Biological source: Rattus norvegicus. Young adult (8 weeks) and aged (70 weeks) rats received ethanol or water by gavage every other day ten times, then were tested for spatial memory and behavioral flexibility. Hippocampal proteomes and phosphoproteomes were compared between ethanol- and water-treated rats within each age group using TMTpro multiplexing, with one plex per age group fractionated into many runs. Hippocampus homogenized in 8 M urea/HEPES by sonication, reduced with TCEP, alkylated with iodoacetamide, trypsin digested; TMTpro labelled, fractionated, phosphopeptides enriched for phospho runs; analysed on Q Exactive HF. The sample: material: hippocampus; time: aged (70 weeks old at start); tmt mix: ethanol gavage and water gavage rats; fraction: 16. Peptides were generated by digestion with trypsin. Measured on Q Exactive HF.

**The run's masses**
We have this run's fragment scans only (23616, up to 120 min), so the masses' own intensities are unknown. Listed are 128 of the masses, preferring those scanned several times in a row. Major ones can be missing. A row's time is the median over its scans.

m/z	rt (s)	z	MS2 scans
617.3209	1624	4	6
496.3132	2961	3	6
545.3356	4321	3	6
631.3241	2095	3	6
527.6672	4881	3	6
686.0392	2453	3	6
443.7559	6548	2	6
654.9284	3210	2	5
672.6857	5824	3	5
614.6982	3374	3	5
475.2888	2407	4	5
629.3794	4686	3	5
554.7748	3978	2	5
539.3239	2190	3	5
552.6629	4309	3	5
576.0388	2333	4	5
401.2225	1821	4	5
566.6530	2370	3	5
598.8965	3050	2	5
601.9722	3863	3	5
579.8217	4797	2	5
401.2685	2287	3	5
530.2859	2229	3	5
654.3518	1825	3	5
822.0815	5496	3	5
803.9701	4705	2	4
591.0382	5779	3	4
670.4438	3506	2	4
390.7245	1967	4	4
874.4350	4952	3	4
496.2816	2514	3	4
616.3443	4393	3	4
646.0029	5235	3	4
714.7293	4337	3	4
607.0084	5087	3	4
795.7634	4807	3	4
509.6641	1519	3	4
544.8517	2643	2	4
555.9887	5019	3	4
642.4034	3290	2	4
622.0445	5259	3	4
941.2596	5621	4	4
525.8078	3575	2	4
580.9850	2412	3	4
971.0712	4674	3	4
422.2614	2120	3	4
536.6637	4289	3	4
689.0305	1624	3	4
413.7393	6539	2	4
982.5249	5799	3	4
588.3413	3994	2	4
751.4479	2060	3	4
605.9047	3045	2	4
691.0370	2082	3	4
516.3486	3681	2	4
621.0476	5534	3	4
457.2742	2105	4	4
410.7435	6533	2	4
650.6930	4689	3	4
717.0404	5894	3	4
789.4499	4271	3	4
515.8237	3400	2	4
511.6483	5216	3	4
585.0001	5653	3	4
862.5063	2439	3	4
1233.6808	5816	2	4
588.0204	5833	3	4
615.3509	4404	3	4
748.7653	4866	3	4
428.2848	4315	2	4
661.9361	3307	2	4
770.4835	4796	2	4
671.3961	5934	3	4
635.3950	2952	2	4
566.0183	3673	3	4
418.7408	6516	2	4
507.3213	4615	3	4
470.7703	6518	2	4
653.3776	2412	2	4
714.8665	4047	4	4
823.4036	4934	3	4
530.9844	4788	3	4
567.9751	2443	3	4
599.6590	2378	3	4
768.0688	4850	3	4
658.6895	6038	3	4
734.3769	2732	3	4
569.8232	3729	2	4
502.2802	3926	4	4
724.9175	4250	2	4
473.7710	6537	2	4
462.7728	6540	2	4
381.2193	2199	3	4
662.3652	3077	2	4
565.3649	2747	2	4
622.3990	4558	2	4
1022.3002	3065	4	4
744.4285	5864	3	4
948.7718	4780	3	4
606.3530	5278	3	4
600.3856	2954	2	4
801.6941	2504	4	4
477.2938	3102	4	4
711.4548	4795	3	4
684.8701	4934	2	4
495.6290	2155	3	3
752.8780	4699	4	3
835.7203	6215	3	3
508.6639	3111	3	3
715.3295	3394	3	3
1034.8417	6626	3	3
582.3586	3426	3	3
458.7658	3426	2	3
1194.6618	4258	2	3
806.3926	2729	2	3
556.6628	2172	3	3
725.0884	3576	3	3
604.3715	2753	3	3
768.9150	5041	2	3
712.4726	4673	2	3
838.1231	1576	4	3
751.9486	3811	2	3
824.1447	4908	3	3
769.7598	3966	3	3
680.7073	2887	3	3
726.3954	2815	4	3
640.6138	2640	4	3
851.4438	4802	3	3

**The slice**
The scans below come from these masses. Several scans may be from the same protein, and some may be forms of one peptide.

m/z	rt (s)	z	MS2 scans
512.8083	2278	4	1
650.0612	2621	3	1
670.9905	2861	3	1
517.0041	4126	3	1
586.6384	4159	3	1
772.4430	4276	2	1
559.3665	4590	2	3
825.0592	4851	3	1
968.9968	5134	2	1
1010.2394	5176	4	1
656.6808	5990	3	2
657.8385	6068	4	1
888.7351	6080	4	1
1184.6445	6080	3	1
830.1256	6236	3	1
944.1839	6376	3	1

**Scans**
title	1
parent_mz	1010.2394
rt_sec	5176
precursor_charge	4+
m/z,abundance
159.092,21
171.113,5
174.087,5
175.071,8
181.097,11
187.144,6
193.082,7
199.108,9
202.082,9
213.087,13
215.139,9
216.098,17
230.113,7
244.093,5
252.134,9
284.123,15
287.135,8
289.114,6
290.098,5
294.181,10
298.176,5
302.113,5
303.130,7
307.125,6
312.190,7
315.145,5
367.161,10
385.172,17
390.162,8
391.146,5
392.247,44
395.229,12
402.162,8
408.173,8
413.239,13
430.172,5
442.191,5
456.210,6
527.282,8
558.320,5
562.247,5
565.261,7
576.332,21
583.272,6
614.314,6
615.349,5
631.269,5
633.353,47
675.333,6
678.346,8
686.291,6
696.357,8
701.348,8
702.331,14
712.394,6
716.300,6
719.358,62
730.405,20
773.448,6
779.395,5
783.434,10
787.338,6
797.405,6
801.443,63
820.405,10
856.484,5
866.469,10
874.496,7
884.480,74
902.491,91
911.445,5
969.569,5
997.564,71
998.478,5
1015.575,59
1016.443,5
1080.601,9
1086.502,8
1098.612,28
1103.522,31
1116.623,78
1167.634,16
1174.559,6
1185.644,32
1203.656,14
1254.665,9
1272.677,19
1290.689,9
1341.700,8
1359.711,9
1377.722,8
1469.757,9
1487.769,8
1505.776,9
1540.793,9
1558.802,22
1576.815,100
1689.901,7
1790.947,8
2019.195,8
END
Possible sequences:
  [TMTpro]-SPSGPATLTSSSQALTETQTGQDWQAPDATPTLTNSS	99%
Source protein: Glycogen synthase kinase-3 alpha (Gsk3a, P18265)
Fragment assignments: [(193.082, "y(2)+ +SS"), (307.125, "y(3)+ +N"), (408.173, "y(4)+ +T"), (719.358, "y(7)+ +PTL"), (820.405, "y(8)+ +T"), (1103.522, "y(11)+ +PDA"), (1174.559, "y(12)+ +A"), (392.247, "b(1)+ +[TMTpro]-S"), (576.332, "b(3)+ +PS"), (633.353, "b(4)+ +G"), (730.405, "b(5)+ +P"), (801.443, "b(6)+ +A"), (902.491, "b(7)+ +T"), (1015.575, "b(8)+ +L"), (1116.623, "b(9)+ +T"), (1203.656, "b(10)+ +S"), (1290.689, "b(11)+ +S"), (1377.722, "b(12)+ +S"), (1505.776, "b(13)+ +Q"), (1576.815, "b(14)+ +A"), (1689.901, "b(15)+ +L"), (1790.947, "b(16)+ +T"), (175.071, "y(2)-H2O+"), (289.114, "y(3)-H2O+"), (290.098, "y(3)-NH3+"), (390.162, "y(4)-H2O+"), (391.146, "y(4)-NH3+"), (701.348, "y(7)-H2O+"), (702.331, "y(7)-NH3+"), (1086.502, "y(11)-NH3+"), (558.320, "b(3)-H2O+"), (615.349, "b(4)-H2O+"), (712.394, "b(5)-H2O+"), (783.434, "b(6)-H2O+"), (884.480, "b(7)-H2O+"), (997.564, "b(8)-H2O+"), (1098.612, "b(9)-H2O+"), (1185.644, "b(10)-H2O+"), (1272.677, "b(11)-H2O+"), (1359.711, "b(12)-H2O+"), (1487.769, "b(13)-H2O+"), (1558.802, "b(14)-H2O+"), (773.448, "a(6)+"), (874.496, "a(7)+"), (171.113, "int TP-CO"), (174.087, "int NS-CO"), (181.097, "int TP-H2O"), (187.144, "int TL-CO"), (199.108, "int TP"), (202.082, "int NS"), (213.087, "int PD"), (215.139, "int TL"), (216.098, "int SQ"), (230.113, "int TQ"), (244.093, "int QD"), (284.123, "int APD"), (287.135, "int SQA"), (294.181, "int PTL-H2O"), (302.113, "int DW"), (303.130, "int SSQ"), (312.190, "int PTL"), (315.145, "int WQ"), (385.172, "int PDAT"), (402.162, "int TGQD"), (413.239, "int TPTL"), (430.172, "int QDW"), (527.282, "int PTLTN"), (583.272, "int PDATPT"), (614.314, "int PTLTNS"), (159.092, "imm(W)")]

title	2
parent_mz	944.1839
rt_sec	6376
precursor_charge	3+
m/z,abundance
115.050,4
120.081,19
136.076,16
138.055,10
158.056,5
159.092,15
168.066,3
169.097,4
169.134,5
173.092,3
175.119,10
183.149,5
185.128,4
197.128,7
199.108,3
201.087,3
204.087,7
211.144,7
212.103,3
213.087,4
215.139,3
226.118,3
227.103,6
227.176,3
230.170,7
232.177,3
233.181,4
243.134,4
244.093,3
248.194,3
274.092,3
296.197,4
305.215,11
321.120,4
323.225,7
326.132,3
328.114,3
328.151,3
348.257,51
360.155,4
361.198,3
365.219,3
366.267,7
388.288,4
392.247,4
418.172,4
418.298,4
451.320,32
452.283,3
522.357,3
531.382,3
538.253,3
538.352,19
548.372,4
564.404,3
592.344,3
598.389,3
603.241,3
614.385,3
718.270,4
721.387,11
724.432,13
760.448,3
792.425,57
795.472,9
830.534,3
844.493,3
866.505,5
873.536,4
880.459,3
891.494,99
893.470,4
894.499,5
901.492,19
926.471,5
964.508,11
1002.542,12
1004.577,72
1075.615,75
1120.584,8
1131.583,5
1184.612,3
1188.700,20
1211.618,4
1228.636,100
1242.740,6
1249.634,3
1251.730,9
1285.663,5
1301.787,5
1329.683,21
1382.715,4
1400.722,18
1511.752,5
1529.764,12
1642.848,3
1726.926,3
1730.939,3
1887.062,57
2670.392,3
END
Possible sequences:
  [TMTpro]-MGVEAVLALLEATPETPAC[Carbamidomethyl]VVSLR	99%
Source protein: ATP-dependent 6-phosphofructokinase, platelet type (Pfkp, P47860)
Fragment assignments: [(175.119, "y(1)+ +R"), (901.492, "y(8)+"), (1002.542, "y(9)+ +T"), (1131.583, "y(10)+ +E"), (1228.636, "y(11)+ +P"), (1329.683, "y(12)+ +T"), (1400.722, "y(13)+ +A"), (1529.764, "y(14)+ +E"), (1642.848, "y(15)+ +L"), (592.344, "b(3)+ +[TMTpro]-MGV"), (721.387, "b(4)+ +E"), (792.425, "b(5)+ +A"), (891.494, "b(6)+ +V"), (1004.577, "b(7)+ +L"), (1075.615, "b(8)+ +A"), (1188.700, "b(9)+ +L"), (1301.787, "b(10)+ +L"), (1211.618, "y(11)-NH3+"), (1382.715, "y(13)-H2O+"), (1511.752, "y(14)-H2O+"), (169.097, "int PA"), (173.092, "int AT"), (185.128, "int LA"), (199.108, "int TP"), (201.087, "int EA"), (215.139, "int LE-CO"), (227.103, "int PE"), (227.176, "int LL"), (243.134, "int LE"), (328.151, "int TPE"), (305.215, "cleaved tag")]

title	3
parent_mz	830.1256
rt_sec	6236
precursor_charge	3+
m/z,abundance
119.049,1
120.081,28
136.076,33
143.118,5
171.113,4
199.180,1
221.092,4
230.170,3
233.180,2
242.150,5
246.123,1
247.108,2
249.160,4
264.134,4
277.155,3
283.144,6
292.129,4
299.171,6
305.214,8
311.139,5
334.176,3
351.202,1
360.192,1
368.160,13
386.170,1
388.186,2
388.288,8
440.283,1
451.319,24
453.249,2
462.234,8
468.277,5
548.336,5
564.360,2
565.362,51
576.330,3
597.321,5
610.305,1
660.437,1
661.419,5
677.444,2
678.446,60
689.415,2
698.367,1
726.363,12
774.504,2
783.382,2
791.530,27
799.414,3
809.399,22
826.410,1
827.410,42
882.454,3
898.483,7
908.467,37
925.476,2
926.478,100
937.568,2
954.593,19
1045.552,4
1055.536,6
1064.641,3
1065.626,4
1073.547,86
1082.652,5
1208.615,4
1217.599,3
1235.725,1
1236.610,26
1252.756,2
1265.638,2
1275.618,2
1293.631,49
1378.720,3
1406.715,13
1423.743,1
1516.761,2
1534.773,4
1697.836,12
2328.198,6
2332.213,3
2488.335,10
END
Possible sequences:
  [TMTpro]-YEETVFYGLQYILNK[TMTpro]	99%
Source protein: Nicotinamide phosphoribosyltransferase (Nampt, Q80Z29)
Fragment assignments: [(451.319, "y(1)+ +K[TMTpro]"), (565.362, "y(2)+ +N"), (678.446, "y(3)+ +L"), (791.530, "y(4)+ +I"), (954.593, "y(5)+ +Y"), (1082.652, "y(6)+ +Q"), (1252.756, "y(8)+ +GL"), (468.277, "b(1)+ +[TMTpro]-Y"), (597.321, "b(2)+ +E"), (726.363, "b(3)+ +E"), (827.410, "b(4)+ +T"), (926.478, "b(5)+ +V"), (1073.547, "b(6)+ +F"), (1236.610, "b(7)+ +Y"), (1293.631, "b(8)+ +G"), (1406.715, "b(9)+ +L"), (1534.773, "b(10)+ +Q"), (1697.836, "b(11)+ +Y"), (548.336, "y(2)-NH3+"), (660.437, "y(3)-H2O+"), (661.419, "y(3)-NH3+"), (774.504, "y(4)-NH3+"), (937.568, "y(5)-NH3+"), (1065.626, "y(6)-NH3+"), (1235.725, "y(8)-NH3+"), (809.399, "b(4)-H2O+"), (908.467, "b(5)-H2O+"), (1055.536, "b(6)-H2O+"), (1275.618, "b(8)-H2O+"), (1516.761, "b(10)-H2O+"), (440.283, "a(1)+"), (698.367, "a(3)+"), (799.414, "a(4)+"), (898.483, "a(5)+"), (1045.552, "a(6)+"), (1208.615, "a(7)+"), (1265.638, "a(8)+"), (1378.720, "a(9)+"), (143.118, "int GL-CO"), (171.113, "int GL"), (221.092, "int YG"), (242.150, "int LQ"), (249.160, "int YI-CO"), (264.134, "int QY-CO"), (277.155, "int YI"), (283.144, "int FY-CO"), (292.129, "int QY"), (299.171, "int GLQ"), (311.139, "int FY"), (334.176, "int YGL"), (368.160, "int FYG"), (462.234, "int YGLQ"), (120.081, "imm(F)"), (136.076, "imm(Y)"), (305.214, "cleaved tag")]

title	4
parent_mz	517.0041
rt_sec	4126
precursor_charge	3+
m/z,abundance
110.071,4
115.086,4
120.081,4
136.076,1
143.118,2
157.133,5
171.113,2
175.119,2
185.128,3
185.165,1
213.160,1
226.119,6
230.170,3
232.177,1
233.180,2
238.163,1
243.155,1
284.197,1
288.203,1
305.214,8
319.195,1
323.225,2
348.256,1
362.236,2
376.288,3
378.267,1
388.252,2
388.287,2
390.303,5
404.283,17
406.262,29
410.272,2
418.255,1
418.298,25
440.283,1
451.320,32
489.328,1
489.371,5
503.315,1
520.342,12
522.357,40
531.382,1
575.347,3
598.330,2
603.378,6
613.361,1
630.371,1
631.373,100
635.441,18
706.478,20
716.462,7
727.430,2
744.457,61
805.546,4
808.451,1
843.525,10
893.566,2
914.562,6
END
Possible sequences:
  [TMTpro]-TPQIVALAK[TMTpro]	99%
Source protein: Phosphatidylinositol-3,5-bisphosphate 3-phosphatase MTMR3 (Mtmr3, Q5PQT2)
Fragment assignments: [(451.320, "y(1)+ +K[TMTpro]"), (522.357, "y(2)+ +A"), (635.441, "y(3)+ +L"), (706.478, "y(4)+ +A"), (805.546, "y(5)+ +V"), (406.262, "b(1)+ +[TMTpro]-T"), (503.315, "b(2)+ +P"), (631.373, "b(3)+ +Q"), (744.457, "b(4)+ +I"), (843.525, "b(5)+ +V"), (914.562, "b(6)+ +A"), (613.361, "b(3)-H2O+"), (727.430, "b(4)-NH3+"), (378.267, "a(1)+"), (603.378, "a(3)+"), (716.462, "a(4)+"), (143.118, "int VA-CO"), (157.133, "int AL-CO"), (171.113, "int VA"), (185.128, "int AL"), (185.165, "int IV-CO"), (213.160, "int IV"), (226.119, "int PQ"), (284.197, "int IVA"), (305.214, "cleaved tag")]

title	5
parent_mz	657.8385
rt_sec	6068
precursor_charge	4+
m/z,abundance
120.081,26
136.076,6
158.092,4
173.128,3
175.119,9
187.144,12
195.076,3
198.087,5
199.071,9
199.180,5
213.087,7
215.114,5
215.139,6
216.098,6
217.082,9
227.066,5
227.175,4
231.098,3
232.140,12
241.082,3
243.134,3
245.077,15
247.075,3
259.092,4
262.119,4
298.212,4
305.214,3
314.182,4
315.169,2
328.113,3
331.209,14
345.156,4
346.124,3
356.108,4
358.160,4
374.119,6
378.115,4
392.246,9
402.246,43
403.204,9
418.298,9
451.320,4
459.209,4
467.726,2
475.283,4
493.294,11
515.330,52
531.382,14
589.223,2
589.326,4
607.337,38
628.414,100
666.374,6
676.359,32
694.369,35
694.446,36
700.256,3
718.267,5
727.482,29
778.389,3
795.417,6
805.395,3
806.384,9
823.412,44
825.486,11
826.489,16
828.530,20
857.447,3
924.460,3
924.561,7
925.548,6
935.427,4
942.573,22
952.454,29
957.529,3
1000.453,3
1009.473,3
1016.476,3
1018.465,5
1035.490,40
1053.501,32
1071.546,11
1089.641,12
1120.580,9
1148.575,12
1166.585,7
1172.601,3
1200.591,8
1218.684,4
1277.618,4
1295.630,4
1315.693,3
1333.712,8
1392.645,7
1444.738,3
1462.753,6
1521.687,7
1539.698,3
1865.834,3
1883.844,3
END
Possible sequences:
  [TMTpro]-STNSEETIEDEFNTVLLAVGR	99%
Source protein: Thioredoxin reductase 1, cytoplasmic (Txnrd1, O89049)
Fragment assignments: [(175.119, "y(1)+ +R"), (232.140, "y(2)+ +G"), (331.209, "y(3)+ +V"), (402.246, "y(4)+ +A"), (515.330, "y(5)+ +L"), (628.414, "y(6)+ +L"), (727.482, "y(7)+ +V"), (828.530, "y(8)+ +T"), (942.573, "y(9)+ +N"), (1089.641, "y(10)+ +F"), (1218.684, "y(11)+ +E"), (1333.712, "y(12)+ +D"), (1462.753, "y(13)+ +E"), (392.246, "b(1)+ +[TMTpro]-S"), (493.294, "b(2)+ +T"), (607.337, "b(3)+ +N"), (694.369, "b(4)+ +S"), (823.412, "b(5)+ +E"), (952.454, "b(6)+ +E"), (1053.501, "b(7)+ +T"), (1166.585, "b(8)+ +I"), (1295.630, "b(9)+ +E"), (1539.698, "b(11)+ +DE"), (158.092, "y(1)-NH3+"), (215.114, "y(2)-NH3+"), (314.182, "y(3)-NH3+"), (924.561, "y(9)-H2O+"), (925.548, "y(9)-NH3+"), (1315.693, "y(12)-H2O+"), (1444.738, "y(13)-H2O+"), (475.283, "b(2)-H2O+"), (589.326, "b(3)-H2O+"), (676.359, "b(4)-H2O+"), (805.395, "b(5)-H2O+"), (806.384, "b(5)-NH3+"), (935.427, "b(6)-NH3+"), (1035.490, "b(7)-H2O+"), (1148.575, "b(8)-H2O+"), (1277.618, "b(9)-H2O+"), (1392.645, "b(10)-H2O+"), (1521.687, "b(11)-H2O+"), (1883.844, "b(14)-H2O+"), (666.374, "a(4)+"), (795.417, "a(5)+"), (924.460, "a(6)+"), (187.144, "int TI-CO"), (198.087, "int TN-H2O"), (199.071, "int SE-H2O"), (199.180, "int LL-CO"), (213.087, "int ET-H2O"), (215.139, "int TI"), (216.098, "int TN"), (217.082, "int SE"), (227.066, "int ED-H2O"), (227.175, "int LL"), (231.098, "int ET"), (241.082, "int EE-H2O"), (243.134, "int IE"), (245.077, "int ED"), (259.092, "int EE"), (262.119, "int FN"), (298.212, "int LLA"), (328.113, "int SEE-H2O"), (346.124, "int SEE"), (356.108, "int EDE-H2O"), (358.160, "int IED"), (374.119, "int EDE"), (459.209, "int TIED"), (120.081, "imm(F)"), (305.214, "cleaved tag")]

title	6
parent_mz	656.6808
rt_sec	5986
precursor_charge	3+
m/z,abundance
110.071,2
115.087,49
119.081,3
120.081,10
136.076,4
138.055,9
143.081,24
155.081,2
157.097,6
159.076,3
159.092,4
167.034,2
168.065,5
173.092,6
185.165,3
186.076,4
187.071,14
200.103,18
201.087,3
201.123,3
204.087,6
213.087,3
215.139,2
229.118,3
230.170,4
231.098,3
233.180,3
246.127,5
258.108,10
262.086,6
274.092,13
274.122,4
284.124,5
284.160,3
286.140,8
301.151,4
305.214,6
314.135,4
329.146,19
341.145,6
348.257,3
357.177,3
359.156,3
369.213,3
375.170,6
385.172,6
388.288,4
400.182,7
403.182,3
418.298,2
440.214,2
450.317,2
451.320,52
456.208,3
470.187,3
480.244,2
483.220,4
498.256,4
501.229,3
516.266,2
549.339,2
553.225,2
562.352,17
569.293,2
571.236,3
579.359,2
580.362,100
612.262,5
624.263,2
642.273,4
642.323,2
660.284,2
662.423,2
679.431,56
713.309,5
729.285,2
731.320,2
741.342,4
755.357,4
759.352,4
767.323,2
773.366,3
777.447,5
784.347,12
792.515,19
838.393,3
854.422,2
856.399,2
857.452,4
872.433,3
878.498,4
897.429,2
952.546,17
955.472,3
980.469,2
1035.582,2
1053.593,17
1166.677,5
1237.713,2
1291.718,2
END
Possible sequences: unidentified

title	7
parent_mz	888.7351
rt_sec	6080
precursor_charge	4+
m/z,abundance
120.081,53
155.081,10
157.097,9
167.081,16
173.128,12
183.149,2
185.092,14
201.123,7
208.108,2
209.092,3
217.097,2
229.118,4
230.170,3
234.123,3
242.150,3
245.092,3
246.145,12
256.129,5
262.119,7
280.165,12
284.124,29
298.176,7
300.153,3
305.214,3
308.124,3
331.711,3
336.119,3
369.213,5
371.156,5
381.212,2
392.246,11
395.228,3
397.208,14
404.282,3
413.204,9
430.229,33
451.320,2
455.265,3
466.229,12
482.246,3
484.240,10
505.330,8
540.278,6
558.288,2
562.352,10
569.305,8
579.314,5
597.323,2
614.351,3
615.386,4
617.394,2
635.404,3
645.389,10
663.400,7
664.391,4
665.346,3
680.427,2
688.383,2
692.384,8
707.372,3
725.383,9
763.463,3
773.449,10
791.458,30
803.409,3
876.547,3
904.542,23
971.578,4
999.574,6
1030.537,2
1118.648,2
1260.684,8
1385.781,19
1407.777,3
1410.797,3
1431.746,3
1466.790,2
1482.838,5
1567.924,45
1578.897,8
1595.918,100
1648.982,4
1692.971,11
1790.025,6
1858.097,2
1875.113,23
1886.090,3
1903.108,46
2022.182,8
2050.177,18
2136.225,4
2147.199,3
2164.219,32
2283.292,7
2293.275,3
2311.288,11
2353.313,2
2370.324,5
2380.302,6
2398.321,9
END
Possible sequences:
  [TMTpro]-SLGTQLPNNRPLPPLFNFSPGELSIQPSLN	99%
Source protein: Glycogen synthase kinase-3 alpha (Gsk3a, P18265)
Fragment assignments: [(246.145, "y(2)+ +LN"), (430.229, "y(4)+ +PS"), (558.288, "y(5)+ +Q"), (392.246, "b(1)+ +[TMTpro]-S"), (505.330, "b(2)+ +L"), (562.352, "b(3)+ +G"), (663.400, "b(4)+ +T"), (791.458, "b(5)+ +Q"), (904.542, "b(6)+ +L"), (1385.781, "b(10)+"), (1482.838, "b(11)+ +P"), (1595.918, "b(12)+ +L"), (1692.971, "b(13)+ +P"), (1790.025, "b(14)+ +P"), (1903.108, "b(15)+ +L"), (2050.177, "b(16)+ +F"), (2164.219, "b(17)+ +N"), (2311.288, "b(18)+ +F"), (2398.321, "b(19)+ +S"), (229.118, "y(2)-NH3+"), (413.204, "y(4)-NH3+"), (540.278, "y(5)-H2O+"), (645.389, "b(4)-H2O+"), (773.449, "b(5)-H2O+"), (1578.897, "b(12)-NH3+"), (1886.090, "b(15)-NH3+"), (2147.199, "b(17)-NH3+"), (2293.275, "b(18)-H2O+"), (2380.302, "b(19)-H2O+"), (635.404, "a(4)+"), (763.463, "a(5)+"), (876.547, "a(6)+"), (1567.924, "a(12)+"), (1875.113, "a(15)+"), (2022.182, "a(16)+"), (2136.225, "a(17)+"), (2283.292, "a(18)+"), (2370.324, "a(19)+"), (155.081, "int PG"), (157.097, "int SP-CO"), (167.081, "int SP-H2O"), (173.128, "int LS-CO"), (185.092, "int SP"), (201.123, "int LS"), (234.123, "int FN-CO"), (242.150, "int QL"), (262.119, "int FN"), (280.165, "int PSL-H2O"), (284.124, "int PGE"), (298.176, "int PSL"), (300.153, "int GEL"), (371.156, "int SPGE"), (397.208, "int PGEL"), (455.265, "int PPLF"), (482.246, "int PNNR"), (484.240, "int PGELS"), (569.305, "int PPLFN"), (597.323, "int PGELSI"), (692.384, "int PNNRPL"), (120.081, "imm(F)"), (305.214, "cleaved tag")]

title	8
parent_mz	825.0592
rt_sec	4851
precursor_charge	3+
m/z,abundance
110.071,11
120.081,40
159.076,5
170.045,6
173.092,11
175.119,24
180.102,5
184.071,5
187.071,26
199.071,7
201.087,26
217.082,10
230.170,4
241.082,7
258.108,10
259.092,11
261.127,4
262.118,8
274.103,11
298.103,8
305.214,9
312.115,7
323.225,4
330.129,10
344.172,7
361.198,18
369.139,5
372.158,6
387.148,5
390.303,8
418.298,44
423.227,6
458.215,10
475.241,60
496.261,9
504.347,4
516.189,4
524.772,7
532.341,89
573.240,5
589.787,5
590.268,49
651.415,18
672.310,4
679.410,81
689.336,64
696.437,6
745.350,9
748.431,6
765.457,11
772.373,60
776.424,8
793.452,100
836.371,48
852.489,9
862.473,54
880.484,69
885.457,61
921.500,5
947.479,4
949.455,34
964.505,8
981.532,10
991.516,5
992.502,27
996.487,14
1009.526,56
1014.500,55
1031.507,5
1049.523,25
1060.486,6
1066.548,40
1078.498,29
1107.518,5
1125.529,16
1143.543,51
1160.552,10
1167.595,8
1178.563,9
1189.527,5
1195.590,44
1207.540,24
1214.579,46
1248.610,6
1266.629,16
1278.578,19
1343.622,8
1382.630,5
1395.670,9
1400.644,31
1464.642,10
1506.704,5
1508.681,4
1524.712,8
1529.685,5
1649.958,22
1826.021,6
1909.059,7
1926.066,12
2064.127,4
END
Possible sequences:
  [TMTpro]-LNFNSEGEAEELM[Oxidation]VDNWR	99%
Source protein: Carbonic anhydrase 2 (Ca2, P27139)
Fragment assignments: [(175.119, "y(1)+ +R"), (361.198, "y(2)+ +W"), (475.241, "y(3)+ +N"), (590.268, "y(4)+ +D"), (689.336, "y(5)+ +V"), (836.371, "y(6)+ +M[Oxidation]"), (949.455, "y(7)+ +L"), (1078.498, "y(8)+ +E"), (1207.540, "y(9)+ +E"), (1278.578, "y(10)+ +A"), (1464.642, "y(12)+ +GE"), (418.298, "b(1)+ +[TMTpro]-L"), (532.341, "b(2)+ +N"), (679.410, "b(3)+ +F"), (793.452, "b(4)+ +N"), (880.484, "b(5)+ +S"), (1009.526, "b(6)+ +E"), (1066.548, "b(7)+ +G"), (1195.590, "b(8)+ +E"), (1266.629, "b(9)+ +A"), (1395.670, "b(10)+ +E"), (1524.712, "b(11)+ +E"), (344.172, "y(2)-NH3+"), (458.215, "y(3)-NH3+"), (573.240, "y(4)-NH3+"), (672.310, "y(5)-NH3+"), (772.373, "y(6)-CH4SO+"), (885.457, "y(7)-CH4SO+"), (1014.500, "y(8)-CH4SO+"), (1060.486, "y(8)-H2O+"), (1143.543, "y(9)-CH4SO+"), (1189.527, "y(9)-H2O+"), (1214.579, "y(10)-CH4SO+"), (1343.622, "y(11)-CH4SO+"), (1400.644, "y(12)-CH4SO+"), (1529.685, "y(13)-CH4SO+"), (776.424, "b(4)-NH3+"), (862.473, "b(5)-H2O+"), (991.516, "b(6)-H2O+"), (992.502, "b(6)-NH3+"), (1049.523, "b(7)-NH3+"), (1178.563, "b(8)-NH3+"), (1248.610, "b(9)-H2O+"), (1506.704, "b(11)-H2O+"), (390.303, "a(1)+"), (504.347, "a(2)+"), (651.415, "a(3)+"), (765.457, "a(4)+"), (852.489, "a(5)+"), (981.532, "a(6)+"), (1167.595, "a(8)+"), (159.076, "int EG-CO"), (173.092, "int EA-CO"), (187.071, "int EG"), (199.071, "int SE-H2O"), (201.087, "int EA"), (217.082, "int SE"), (241.082, "int EE-H2O"), (258.108, "int GEA"), (259.092, "int EE"), (261.127, "int LM[Oxidation]"), (262.118, "int NF"), (274.103, "int SEG"), (330.129, "int EAE"), (387.148, "int EGEA"), (120.081, "imm(F)"), (305.214, "cleaved tag")]

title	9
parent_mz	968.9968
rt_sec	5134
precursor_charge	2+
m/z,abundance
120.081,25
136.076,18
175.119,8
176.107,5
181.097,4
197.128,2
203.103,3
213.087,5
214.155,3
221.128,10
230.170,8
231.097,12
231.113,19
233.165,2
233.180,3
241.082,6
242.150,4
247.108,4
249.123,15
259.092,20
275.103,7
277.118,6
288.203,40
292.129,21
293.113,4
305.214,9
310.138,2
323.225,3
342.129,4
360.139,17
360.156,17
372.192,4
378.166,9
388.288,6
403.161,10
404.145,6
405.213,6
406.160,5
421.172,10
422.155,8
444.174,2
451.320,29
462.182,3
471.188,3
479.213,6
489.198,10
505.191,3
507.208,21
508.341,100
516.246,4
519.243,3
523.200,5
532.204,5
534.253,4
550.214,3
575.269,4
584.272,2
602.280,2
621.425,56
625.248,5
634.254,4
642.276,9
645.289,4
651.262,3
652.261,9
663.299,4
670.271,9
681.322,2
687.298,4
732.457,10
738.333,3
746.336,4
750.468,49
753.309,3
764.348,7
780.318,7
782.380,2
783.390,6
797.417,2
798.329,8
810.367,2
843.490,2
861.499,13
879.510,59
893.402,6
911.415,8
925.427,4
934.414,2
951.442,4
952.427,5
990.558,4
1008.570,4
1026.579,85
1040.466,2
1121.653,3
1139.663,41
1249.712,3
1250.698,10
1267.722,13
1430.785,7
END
Possible sequences:
  FTEEYQLFEELGK[TMTpro]	99%
Source protein: Calcium/calmodulin-dependent protein kinase type II subunit alpha (Camk2a, P11275)
Fragment assignments: [(451.320, "y(1)+ +K[TMTpro]"), (508.341, "y(2)+ +G"), (621.425, "y(3)+ +L"), (750.468, "y(4)+ +E"), (879.510, "y(5)+ +E"), (1026.579, "y(6)+ +F"), (1139.663, "y(7)+ +L"), (1267.722, "y(8)+ +Q"), (1430.785, "y(9)+ +Y"), (249.123, "b(2)+ +FT"), (378.166, "b(3)+ +E"), (507.208, "b(4)+ +E"), (670.271, "b(5)+ +Y"), (798.329, "b(6)+ +Q"), (911.415, "b(7)+ +L"), (732.457, "y(4)-H2O+"), (861.499, "y(5)-H2O+"), (1008.570, "y(6)-H2O+"), (1121.653, "y(7)-H2O+"), (1249.712, "y(8)-H2O+"), (1250.698, "y(8)-NH3+"), (231.113, "b(2)-H2O+"), (360.156, "b(3)-H2O+"), (489.198, "b(4)-H2O+"), (652.261, "b(5)-H2O+"), (780.318, "b(6)-H2O+"), (893.402, "b(7)-H2O+"), (1040.466, "b(8)-H2O+"), (221.128, "a(2)+"), (479.213, "a(4)+"), (642.276, "a(5)+"), (203.103, "int TE-CO"), (213.087, "int TE-H2O"), (214.155, "int QL-CO"), (231.097, "int TE"), (241.082, "int EE-H2O"), (242.150, "int QL"), (259.092, "int EE"), (275.103, "int EY-H2O"), (277.118, "int FE"), (292.129, "int YQ"), (293.113, "int EY"), (342.129, "int TEE-H2O"), (360.139, "int TEE"), (403.161, "int EYQ-H2O"), (404.145, "int EEY-H2O"), (405.213, "int YQL"), (406.160, "int FEE"), (421.172, "int EYQ"), (422.155, "int EEY"), (519.243, "int LFEE"), (523.200, "int TEEY"), (534.253, "int EYQL"), (550.214, "int EEYQ"), (120.081, "imm(F)"), (136.076, "imm(Y)"), (305.214, "cleaved tag")]

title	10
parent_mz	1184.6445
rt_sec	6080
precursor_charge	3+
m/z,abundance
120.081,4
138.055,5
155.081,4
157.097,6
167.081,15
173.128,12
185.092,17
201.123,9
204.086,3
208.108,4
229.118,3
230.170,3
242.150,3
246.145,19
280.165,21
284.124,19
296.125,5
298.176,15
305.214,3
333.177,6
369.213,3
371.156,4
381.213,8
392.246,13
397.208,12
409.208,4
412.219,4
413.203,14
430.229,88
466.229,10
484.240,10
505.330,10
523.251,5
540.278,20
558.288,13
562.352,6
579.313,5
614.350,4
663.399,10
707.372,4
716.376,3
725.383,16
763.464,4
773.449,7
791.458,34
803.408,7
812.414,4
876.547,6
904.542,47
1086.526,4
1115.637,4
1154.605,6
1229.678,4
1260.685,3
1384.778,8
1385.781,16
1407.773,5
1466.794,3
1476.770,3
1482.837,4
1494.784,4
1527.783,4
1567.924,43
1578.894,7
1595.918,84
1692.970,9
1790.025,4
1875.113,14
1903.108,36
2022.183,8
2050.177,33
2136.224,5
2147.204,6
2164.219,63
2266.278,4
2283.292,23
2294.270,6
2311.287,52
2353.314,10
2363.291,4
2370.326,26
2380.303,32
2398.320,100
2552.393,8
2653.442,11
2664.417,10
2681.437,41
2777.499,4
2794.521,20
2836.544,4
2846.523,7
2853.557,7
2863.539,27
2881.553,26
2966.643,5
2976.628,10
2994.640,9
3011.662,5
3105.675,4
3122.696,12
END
Same neutral mass as scan 7, at another charge and at about the same time. Shared peaks include scan 7's b(15)+, b(16)+, b(17)+, b(18)+, b(19)+, y(2)+, y(4)+ and y(5)+.
Possible sequences:
  [TMTpro]-SLGTQLPNNRPLPPLFNFSPGELSIQPSLN	99%
Source protein: Glycogen synthase kinase-3 alpha (Gsk3a, P18265)
Fragment assignments: [(246.145, "y(2)+ +LN"), (333.177, "y(3)+ +S"), (430.229, "y(4)+ +P"), (558.288, "y(5)+ +Q"), (1154.605, "y(11)+"), (392.246, "b(1)+ +[TMTpro]-S"), (505.330, "b(2)+ +L"), (562.352, "b(3)+ +G"), (663.399, "b(4)+ +T"), (791.458, "b(5)+ +Q"), (904.542, "b(6)+ +L"), (1115.637, "b(8)+ +PN"), (1229.678, "b(9)+ +N"), (1385.781, "b(10)+ +R"), (1482.837, "b(11)+ +P"), (1595.918, "b(12)+ +L"), (1692.970, "b(13)+ +P"), (1790.025, "b(14)+ +P"), (1903.108, "b(15)+ +L"), (2050.177, "b(16)+ +F"), (2164.219, "b(17)+ +N"), (2311.287, "b(18)+ +F"), (2398.320, "b(19)+ +S"), (2552.393, "b(21)+ +PG"), (2681.437, "b(22)+ +E"), (2794.521, "b(23)+ +L"), (2881.553, "b(24)+ +S"), (2994.640, "b(25)+ +I"), (3122.696, "b(26)+ +Q"), (229.118, "y(2)-NH3+"), (412.219, "y(4)-H2O+"), (413.203, "y(4)-NH3+"), (540.278, "y(5)-H2O+"), (773.449, "b(5)-H2O+"), (1578.894, "b(12)-NH3+"), (2147.204, "b(17)-NH3+"), (2294.270, "b(18)-NH3+"), (2380.303, "b(19)-H2O+"), (2664.417, "b(22)-NH3+"), (2777.499, "b(23)-NH3+"), (2863.539, "b(24)-H2O+"), (2976.628, "b(25)-H2O+"), (3105.675, "b(26)-NH3+"), (763.464, "a(5)+"), (876.547, "a(6)+"), (1567.924, "a(12)+"), (1875.113, "a(15)+"), (2022.183, "a(16)+"), (2136.224, "a(17)+"), (2283.292, "a(18)+"), (2370.326, "a(19)+"), (2653.442, "a(22)+"), (2853.557, "a(24)+"), (2966.643, "a(25)+"), (155.081, "int PG"), (157.097, "int SP-CO"), (167.081, "int SP-H2O"), (173.128, "int LS-CO"), (185.092, "int SP"), (201.123, "int LS"), (242.150, "int QL"), (280.165, "int PSL-H2O"), (284.124, "int PGE"), (298.176, "int PSL"), (371.156, "int SPGE"), (397.208, "int PGEL"), (484.240, "int PGELS"), (716.376, "int PPLFNF"), (120.081, "imm(F)"), (305.214, "cleaved tag")]

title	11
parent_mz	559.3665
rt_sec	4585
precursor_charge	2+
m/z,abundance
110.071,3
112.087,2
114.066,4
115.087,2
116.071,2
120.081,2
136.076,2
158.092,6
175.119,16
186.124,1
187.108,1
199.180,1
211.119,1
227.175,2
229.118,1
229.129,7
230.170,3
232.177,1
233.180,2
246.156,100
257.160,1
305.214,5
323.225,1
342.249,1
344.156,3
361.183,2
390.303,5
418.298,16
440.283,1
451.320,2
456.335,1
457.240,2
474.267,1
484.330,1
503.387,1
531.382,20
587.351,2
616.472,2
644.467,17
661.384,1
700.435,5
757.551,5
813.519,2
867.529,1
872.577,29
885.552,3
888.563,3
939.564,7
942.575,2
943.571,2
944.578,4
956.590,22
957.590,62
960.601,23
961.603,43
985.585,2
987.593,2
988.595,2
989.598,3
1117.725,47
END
Possible sequences:
  [TMTpro]-LLILDAR	99%
Source protein: Phosphatidylinositol-3,5-bisphosphate 3-phosphatase MTMR3 (Mtmr3, Q5PQT2)
Fragment assignments: [(175.119, "y(1)+ +R"), (246.156, "y(2)+ +A"), (361.183, "y(3)+ +D"), (474.267, "y(4)+ +L"), (587.351, "y(5)+ +I"), (700.435, "y(6)+ +L"), (418.298, "b(1)+ +[TMTpro]-L"), (531.382, "b(2)+ +L"), (644.467, "b(3)+ +I"), (757.551, "b(4)+ +L"), (872.577, "b(5)+ +D"), (158.092, "y(1)-NH3+"), (229.129, "y(2)-NH3+"), (344.156, "y(3)-NH3+"), (457.240, "y(4)-NH3+"), (390.303, "a(1)+"), (503.387, "a(2)+"), (616.472, "a(3)+"), (1117.725, "parent+"), (199.180, "int LI-CO"), (227.175, "int LI"), (229.118, "int LD"), (112.087, "imm(R-NH3)"), (305.214, "cleaved tag")]

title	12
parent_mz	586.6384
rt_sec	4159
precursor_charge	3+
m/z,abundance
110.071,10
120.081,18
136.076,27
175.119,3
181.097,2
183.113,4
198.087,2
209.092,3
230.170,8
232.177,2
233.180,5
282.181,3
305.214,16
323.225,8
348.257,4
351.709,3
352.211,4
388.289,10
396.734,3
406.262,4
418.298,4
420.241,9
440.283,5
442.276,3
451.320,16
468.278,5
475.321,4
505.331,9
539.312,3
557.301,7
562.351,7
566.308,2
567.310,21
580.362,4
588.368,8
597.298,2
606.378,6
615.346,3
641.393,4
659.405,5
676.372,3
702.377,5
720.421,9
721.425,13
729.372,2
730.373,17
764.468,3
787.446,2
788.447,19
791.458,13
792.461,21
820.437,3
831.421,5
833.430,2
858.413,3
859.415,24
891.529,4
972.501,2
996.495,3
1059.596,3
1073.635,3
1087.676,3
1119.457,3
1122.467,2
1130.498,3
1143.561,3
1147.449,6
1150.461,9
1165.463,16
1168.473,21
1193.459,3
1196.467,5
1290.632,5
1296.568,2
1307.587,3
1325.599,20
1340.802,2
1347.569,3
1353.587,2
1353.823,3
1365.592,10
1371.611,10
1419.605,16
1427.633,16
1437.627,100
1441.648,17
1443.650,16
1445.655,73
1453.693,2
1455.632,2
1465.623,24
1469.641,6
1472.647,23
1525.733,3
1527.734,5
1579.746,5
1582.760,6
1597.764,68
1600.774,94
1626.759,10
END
Possible sequences:
  [TMTpro]-YFFYSSGEK[TMTpro] and a sodium ion in place of a proton (+21.982 Da), position not fixed by the fragments	40%
Source protein: Glycogen synthase kinase-3 alpha (Gsk3a, P18265) (or a close relative), if the peptide is right
Fragment assignments: [(451.320, "y(1)+ +K[TMTpro]"), (833.430, "y(5)+"), (996.495, "y(6)+ +Y"), (1143.561, "y(7)+ +F"), (1290.632, "y(8)+ +F"), (468.278, "b(1)+ +[TMTpro]-Y"), (615.346, "b(2)+ +F"), (1307.587, "b(8)+"), (729.372, "y(4)-NH3+"), (440.283, "a(1)+"), (120.081, "imm(F)"), (136.076, "imm(Y)"), (305.214, "cleaved tag")]

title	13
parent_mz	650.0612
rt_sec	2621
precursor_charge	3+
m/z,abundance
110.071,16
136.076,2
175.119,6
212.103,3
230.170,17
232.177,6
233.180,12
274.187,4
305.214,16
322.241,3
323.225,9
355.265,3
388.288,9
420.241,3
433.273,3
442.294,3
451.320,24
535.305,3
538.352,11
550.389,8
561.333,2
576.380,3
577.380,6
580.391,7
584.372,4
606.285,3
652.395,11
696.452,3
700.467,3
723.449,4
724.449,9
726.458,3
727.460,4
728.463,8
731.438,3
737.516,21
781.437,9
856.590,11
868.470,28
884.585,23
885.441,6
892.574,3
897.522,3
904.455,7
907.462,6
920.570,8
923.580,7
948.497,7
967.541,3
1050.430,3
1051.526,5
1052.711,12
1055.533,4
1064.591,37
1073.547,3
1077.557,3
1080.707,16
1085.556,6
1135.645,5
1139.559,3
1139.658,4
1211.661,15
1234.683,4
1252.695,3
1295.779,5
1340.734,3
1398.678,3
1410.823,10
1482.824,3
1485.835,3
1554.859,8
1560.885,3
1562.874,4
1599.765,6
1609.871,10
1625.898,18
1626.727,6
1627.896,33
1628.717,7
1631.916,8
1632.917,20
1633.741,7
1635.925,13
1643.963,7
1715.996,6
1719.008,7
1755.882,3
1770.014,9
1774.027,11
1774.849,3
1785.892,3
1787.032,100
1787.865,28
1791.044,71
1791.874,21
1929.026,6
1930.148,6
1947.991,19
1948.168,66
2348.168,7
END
Possible sequences:
  [TMTpro]-K[TMTpro]FPVSENSK[TMTpro]	99%
Source protein: Nicotinamide phosphoribosyltransferase (Nampt, Q80Z29)
Fragment assignments: [(451.320, "y(1)+ +K[TMTpro]"), (538.352, "y(2)+ +S"), (652.395, "y(3)+ +N"), (781.437, "y(4)+ +E"), (868.470, "y(5)+ +S"), (967.541, "y(6)+ +V"), (1064.591, "y(7)+ +P"), (1211.661, "y(8)+ +F"), (737.516, "b(1)+ +[TMTpro]-K[TMTpro]"), (884.585, "b(2)+ +F"), (1080.707, "b(4)+ +PV"), (584.372, "b(5)++ +S"), (1410.823, "b(7)+ +EN"), (856.590, "a(2)+"), (1052.711, "a(4)+"), (1948.168, "parent+"), (305.214, "cleaved tag")]

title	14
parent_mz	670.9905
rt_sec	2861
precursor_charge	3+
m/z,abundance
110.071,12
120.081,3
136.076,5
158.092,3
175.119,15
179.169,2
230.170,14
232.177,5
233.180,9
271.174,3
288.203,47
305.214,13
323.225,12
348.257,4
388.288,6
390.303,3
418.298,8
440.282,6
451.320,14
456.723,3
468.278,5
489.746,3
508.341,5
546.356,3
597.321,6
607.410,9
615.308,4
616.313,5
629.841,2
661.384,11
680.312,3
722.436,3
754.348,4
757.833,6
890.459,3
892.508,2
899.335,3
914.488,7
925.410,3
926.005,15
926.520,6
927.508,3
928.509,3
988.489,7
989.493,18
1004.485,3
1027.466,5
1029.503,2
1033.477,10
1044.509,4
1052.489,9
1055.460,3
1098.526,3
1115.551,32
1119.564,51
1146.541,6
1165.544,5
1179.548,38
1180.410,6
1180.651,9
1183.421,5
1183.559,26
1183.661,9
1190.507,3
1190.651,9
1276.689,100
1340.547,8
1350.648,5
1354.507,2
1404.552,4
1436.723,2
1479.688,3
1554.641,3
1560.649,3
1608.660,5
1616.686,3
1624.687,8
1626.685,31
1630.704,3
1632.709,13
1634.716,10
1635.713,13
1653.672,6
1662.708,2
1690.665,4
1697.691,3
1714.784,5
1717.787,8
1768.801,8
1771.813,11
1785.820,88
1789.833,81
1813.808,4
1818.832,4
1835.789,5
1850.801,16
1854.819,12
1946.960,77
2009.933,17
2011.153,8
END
Possible sequences:
  [TMTpro]-YEASYDM[Oxidation]SDVGK[TMTpro], carrying a sodium ion in place of a proton (+21.982 Da) at an undetermined site	35%
Source protein: ATP-dependent 6-phosphofructokinase, platelet type (Pfkp, P47860), if the peptide is right
Fragment assignments: [(451.320, "y(1)+ +K[TMTpro]"), (508.341, "y(2)+ +G"), (607.410, "y(3)+ +V"), (489.746, "y(6)++ +M[Oxidation]SD[Cation:Na]"), (468.278, "b(1)+ +[TMTpro]-Y"), (597.321, "b(2)+ +E"), (1033.477, "b(6)+"), (1404.552, "b(9)+ +M[Oxidation]SD[Cation:Na]"), (1560.649, "b(11)+ +VG"), (914.488, "y(6)-CH4SO+"), (1350.648, "y(10)-CH4SO+"), (1479.688, "y(11)-CH4SO+"), (440.282, "a(1)+"), (136.076, "imm(Y)"), (305.214, "cleaved tag")]

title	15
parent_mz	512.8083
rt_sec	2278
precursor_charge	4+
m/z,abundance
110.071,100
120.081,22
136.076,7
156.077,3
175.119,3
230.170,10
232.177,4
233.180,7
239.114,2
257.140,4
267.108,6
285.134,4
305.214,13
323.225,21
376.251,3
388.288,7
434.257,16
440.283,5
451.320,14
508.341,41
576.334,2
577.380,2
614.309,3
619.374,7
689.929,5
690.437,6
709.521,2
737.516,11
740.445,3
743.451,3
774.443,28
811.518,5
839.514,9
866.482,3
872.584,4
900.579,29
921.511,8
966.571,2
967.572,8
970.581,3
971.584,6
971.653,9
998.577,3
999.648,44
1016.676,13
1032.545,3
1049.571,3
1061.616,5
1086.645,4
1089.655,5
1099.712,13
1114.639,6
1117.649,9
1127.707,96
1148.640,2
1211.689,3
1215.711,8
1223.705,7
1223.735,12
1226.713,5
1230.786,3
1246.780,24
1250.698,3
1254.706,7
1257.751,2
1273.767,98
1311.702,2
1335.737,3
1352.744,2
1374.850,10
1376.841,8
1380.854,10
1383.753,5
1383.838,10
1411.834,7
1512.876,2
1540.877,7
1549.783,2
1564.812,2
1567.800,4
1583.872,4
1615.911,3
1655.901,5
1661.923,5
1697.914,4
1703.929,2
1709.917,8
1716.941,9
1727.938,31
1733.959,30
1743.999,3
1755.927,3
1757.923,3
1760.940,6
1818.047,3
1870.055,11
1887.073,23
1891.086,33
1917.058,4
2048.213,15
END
Possible sequences:
  [TMTpro]-K[TMTpro]YVQFHEGK[TMTpro]	99%
Source protein: Spermatogenesis-associated protein 2 (Spata2, Q66HP6)
Fragment assignments: [(451.320, "y(1)+ +K[TMTpro]"), (508.341, "y(2)+ +G"), (774.443, "y(4)+ +HE"), (921.511, "y(5)+ +F"), (1049.571, "y(6)+ +Q"), (1148.640, "y(7)+ +V"), (1311.702, "y(8)+ +Y"), (737.516, "b(1)+ +[TMTpro]-K[TMTpro]"), (900.579, "b(2)+ +Y"), (999.648, "b(3)+ +V"), (1127.707, "b(4)+ +Q"), (1411.834, "b(6)+ +FH"), (1540.877, "b(7)+ +E"), (619.374, "y(3)-H2O+"), (1032.545, "y(6)-NH3+"), (1257.751, "b(5)-NH3+"), (709.521, "a(1)+"), (872.584, "a(2)+"), (971.653, "a(3)+"), (1099.712, "a(4)+"), (1383.838, "a(6)+"), (1512.876, "a(7)+"), (2048.213, "parent+"), (239.114, "int HE-CO"), (257.140, "int FH-CO"), (267.108, "int HE"), (285.134, "int FH"), (110.071, "imm(H)"), (120.081, "imm(F)"), (136.076, "imm(Y)"), (305.214, "cleaved tag")]

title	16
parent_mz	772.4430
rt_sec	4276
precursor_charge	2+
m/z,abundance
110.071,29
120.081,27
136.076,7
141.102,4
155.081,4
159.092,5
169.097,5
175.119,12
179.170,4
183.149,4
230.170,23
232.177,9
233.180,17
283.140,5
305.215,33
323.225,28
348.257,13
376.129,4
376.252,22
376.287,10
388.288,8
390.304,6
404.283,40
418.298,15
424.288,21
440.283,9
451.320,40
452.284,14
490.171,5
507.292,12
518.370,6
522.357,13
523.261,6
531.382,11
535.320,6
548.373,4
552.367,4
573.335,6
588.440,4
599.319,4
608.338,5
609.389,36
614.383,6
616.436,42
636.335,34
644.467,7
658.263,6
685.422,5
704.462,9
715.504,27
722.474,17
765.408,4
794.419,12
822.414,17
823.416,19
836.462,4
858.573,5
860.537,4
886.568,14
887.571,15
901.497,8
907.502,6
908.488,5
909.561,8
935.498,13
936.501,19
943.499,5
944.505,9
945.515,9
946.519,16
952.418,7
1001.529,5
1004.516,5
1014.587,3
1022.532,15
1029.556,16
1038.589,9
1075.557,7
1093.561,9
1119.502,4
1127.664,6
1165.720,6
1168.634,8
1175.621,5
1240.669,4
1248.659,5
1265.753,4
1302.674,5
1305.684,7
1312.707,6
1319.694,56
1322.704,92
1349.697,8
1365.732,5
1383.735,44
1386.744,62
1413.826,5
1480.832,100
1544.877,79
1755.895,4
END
Possible sequences:
  [TMTpro]-AMEWISAK[TMTpro]	99%
Source protein: ATP-dependent 6-phosphofructokinase, platelet type (Pfkp, P47860)
Fragment assignments: [(451.320, "y(1)+ +K[TMTpro]"), (522.357, "y(2)+ +A"), (609.389, "y(3)+ +S"), (722.474, "y(4)+ +I"), (1168.634, "y(7)+ +MEW"), (376.252, "b(1)+ +[TMTpro]-A"), (507.292, "b(2)+ +M"), (636.335, "b(3)+ +E"), (822.414, "b(4)+ +W"), (935.498, "b(5)+ +I"), (1022.532, "b(6)+ +S"), (1093.561, "b(7)+ +A"), (704.462, "y(4)-H2O+"), (1004.516, "b(6)-H2O+"), (1075.557, "b(7)-H2O+"), (348.257, "a(1)+"), (608.338, "a(3)+"), (794.419, "a(4)+"), (907.502, "a(5)+"), (159.092, "imm(W)"), (305.215, "cleaved tag")]

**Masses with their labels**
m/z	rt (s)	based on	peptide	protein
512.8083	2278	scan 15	[TMTpro]-K[TMTpro]YVQFHEGK[TMTpro]	Spata2
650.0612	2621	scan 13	[TMTpro]-K[TMTpro]FPVSENSK[TMTpro]	Nampt
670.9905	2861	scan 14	[TMTpro]-YEASYDM[Oxidation]SDVGK[TMTpro] with a sodium ion in place of a proton (+21.982 Da) (unlocalised) (only a guess)	Pfkp, if the peptide is right
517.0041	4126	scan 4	[TMTpro]-TPQIVALAK[TMTpro]	Mtmr3
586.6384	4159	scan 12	[TMTpro]-YFFYSSGEK[TMTpro] with a sodium ion in place of a proton (+21.982 Da) (unlocalised) (only a guess)	Gsk3a (or a close relative), if the peptide is right
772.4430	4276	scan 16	[TMTpro]-AMEWISAK[TMTpro]	Pfkp
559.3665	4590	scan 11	[TMTpro]-LLILDAR	Mtmr3
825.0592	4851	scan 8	[TMTpro]-LNFNSEGEAEELM[Oxidation]VDNWR	Ca2
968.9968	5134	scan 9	FTEEYQLFEELGK[TMTpro]	Camk2a
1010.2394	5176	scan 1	[TMTpro]-SPSGPATLTSSSQALTETQTGQDWQAPDATPTLTNSS	Gsk3a
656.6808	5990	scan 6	unknown	-
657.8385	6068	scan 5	[TMTpro]-STNSEETIEDEFNTVLLAVGR	Txnrd1
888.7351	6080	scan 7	[TMTpro]-SLGTQLPNNRPLPPLFNFSPGELSIQPSLN	Gsk3a
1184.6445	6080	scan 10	[TMTpro]-SLGTQLPNNRPLPPLFNFSPGELSIQPSLN	Gsk3a
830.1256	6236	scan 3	[TMTpro]-YEETVFYGLQYILNK[TMTpro]	Nampt
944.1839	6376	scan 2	[TMTpro]-MGVEAVLALLEATPETPAC[Carbamidomethyl]VVSLR	Pfkp

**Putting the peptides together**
- Scans 1, 7 and 10: 2 peptides of Glycogen synthase kinase-3 alpha (Gsk3a, P18265). These scans cover residues 408-437 and 447-483 of its 483 residues. Scan 12 may belong here too.
- Scans 2 and 16: 2 peptides of ATP-dependent 6-phosphofructokinase, platelet type (Pfkp, P47860). These scans cover residues 325-348 and 693-700 of its 788 residues. Scan 14 may belong here too.
- Scans 3 and 13: 2 peptides of Nicotinamide phosphoribosyltransferase (Nampt, Q80Z29). These scans cover residues 54-68 and 331-339 of its 491 residues.
- Scans 4 and 11: 2 peptides of Phosphatidylinositol-3,5-bisphosphate 3-phosphatase MTMR3 (Mtmr3, Q5PQT2). These scans cover residues 308-314 and 416-424 of its 1194 residues.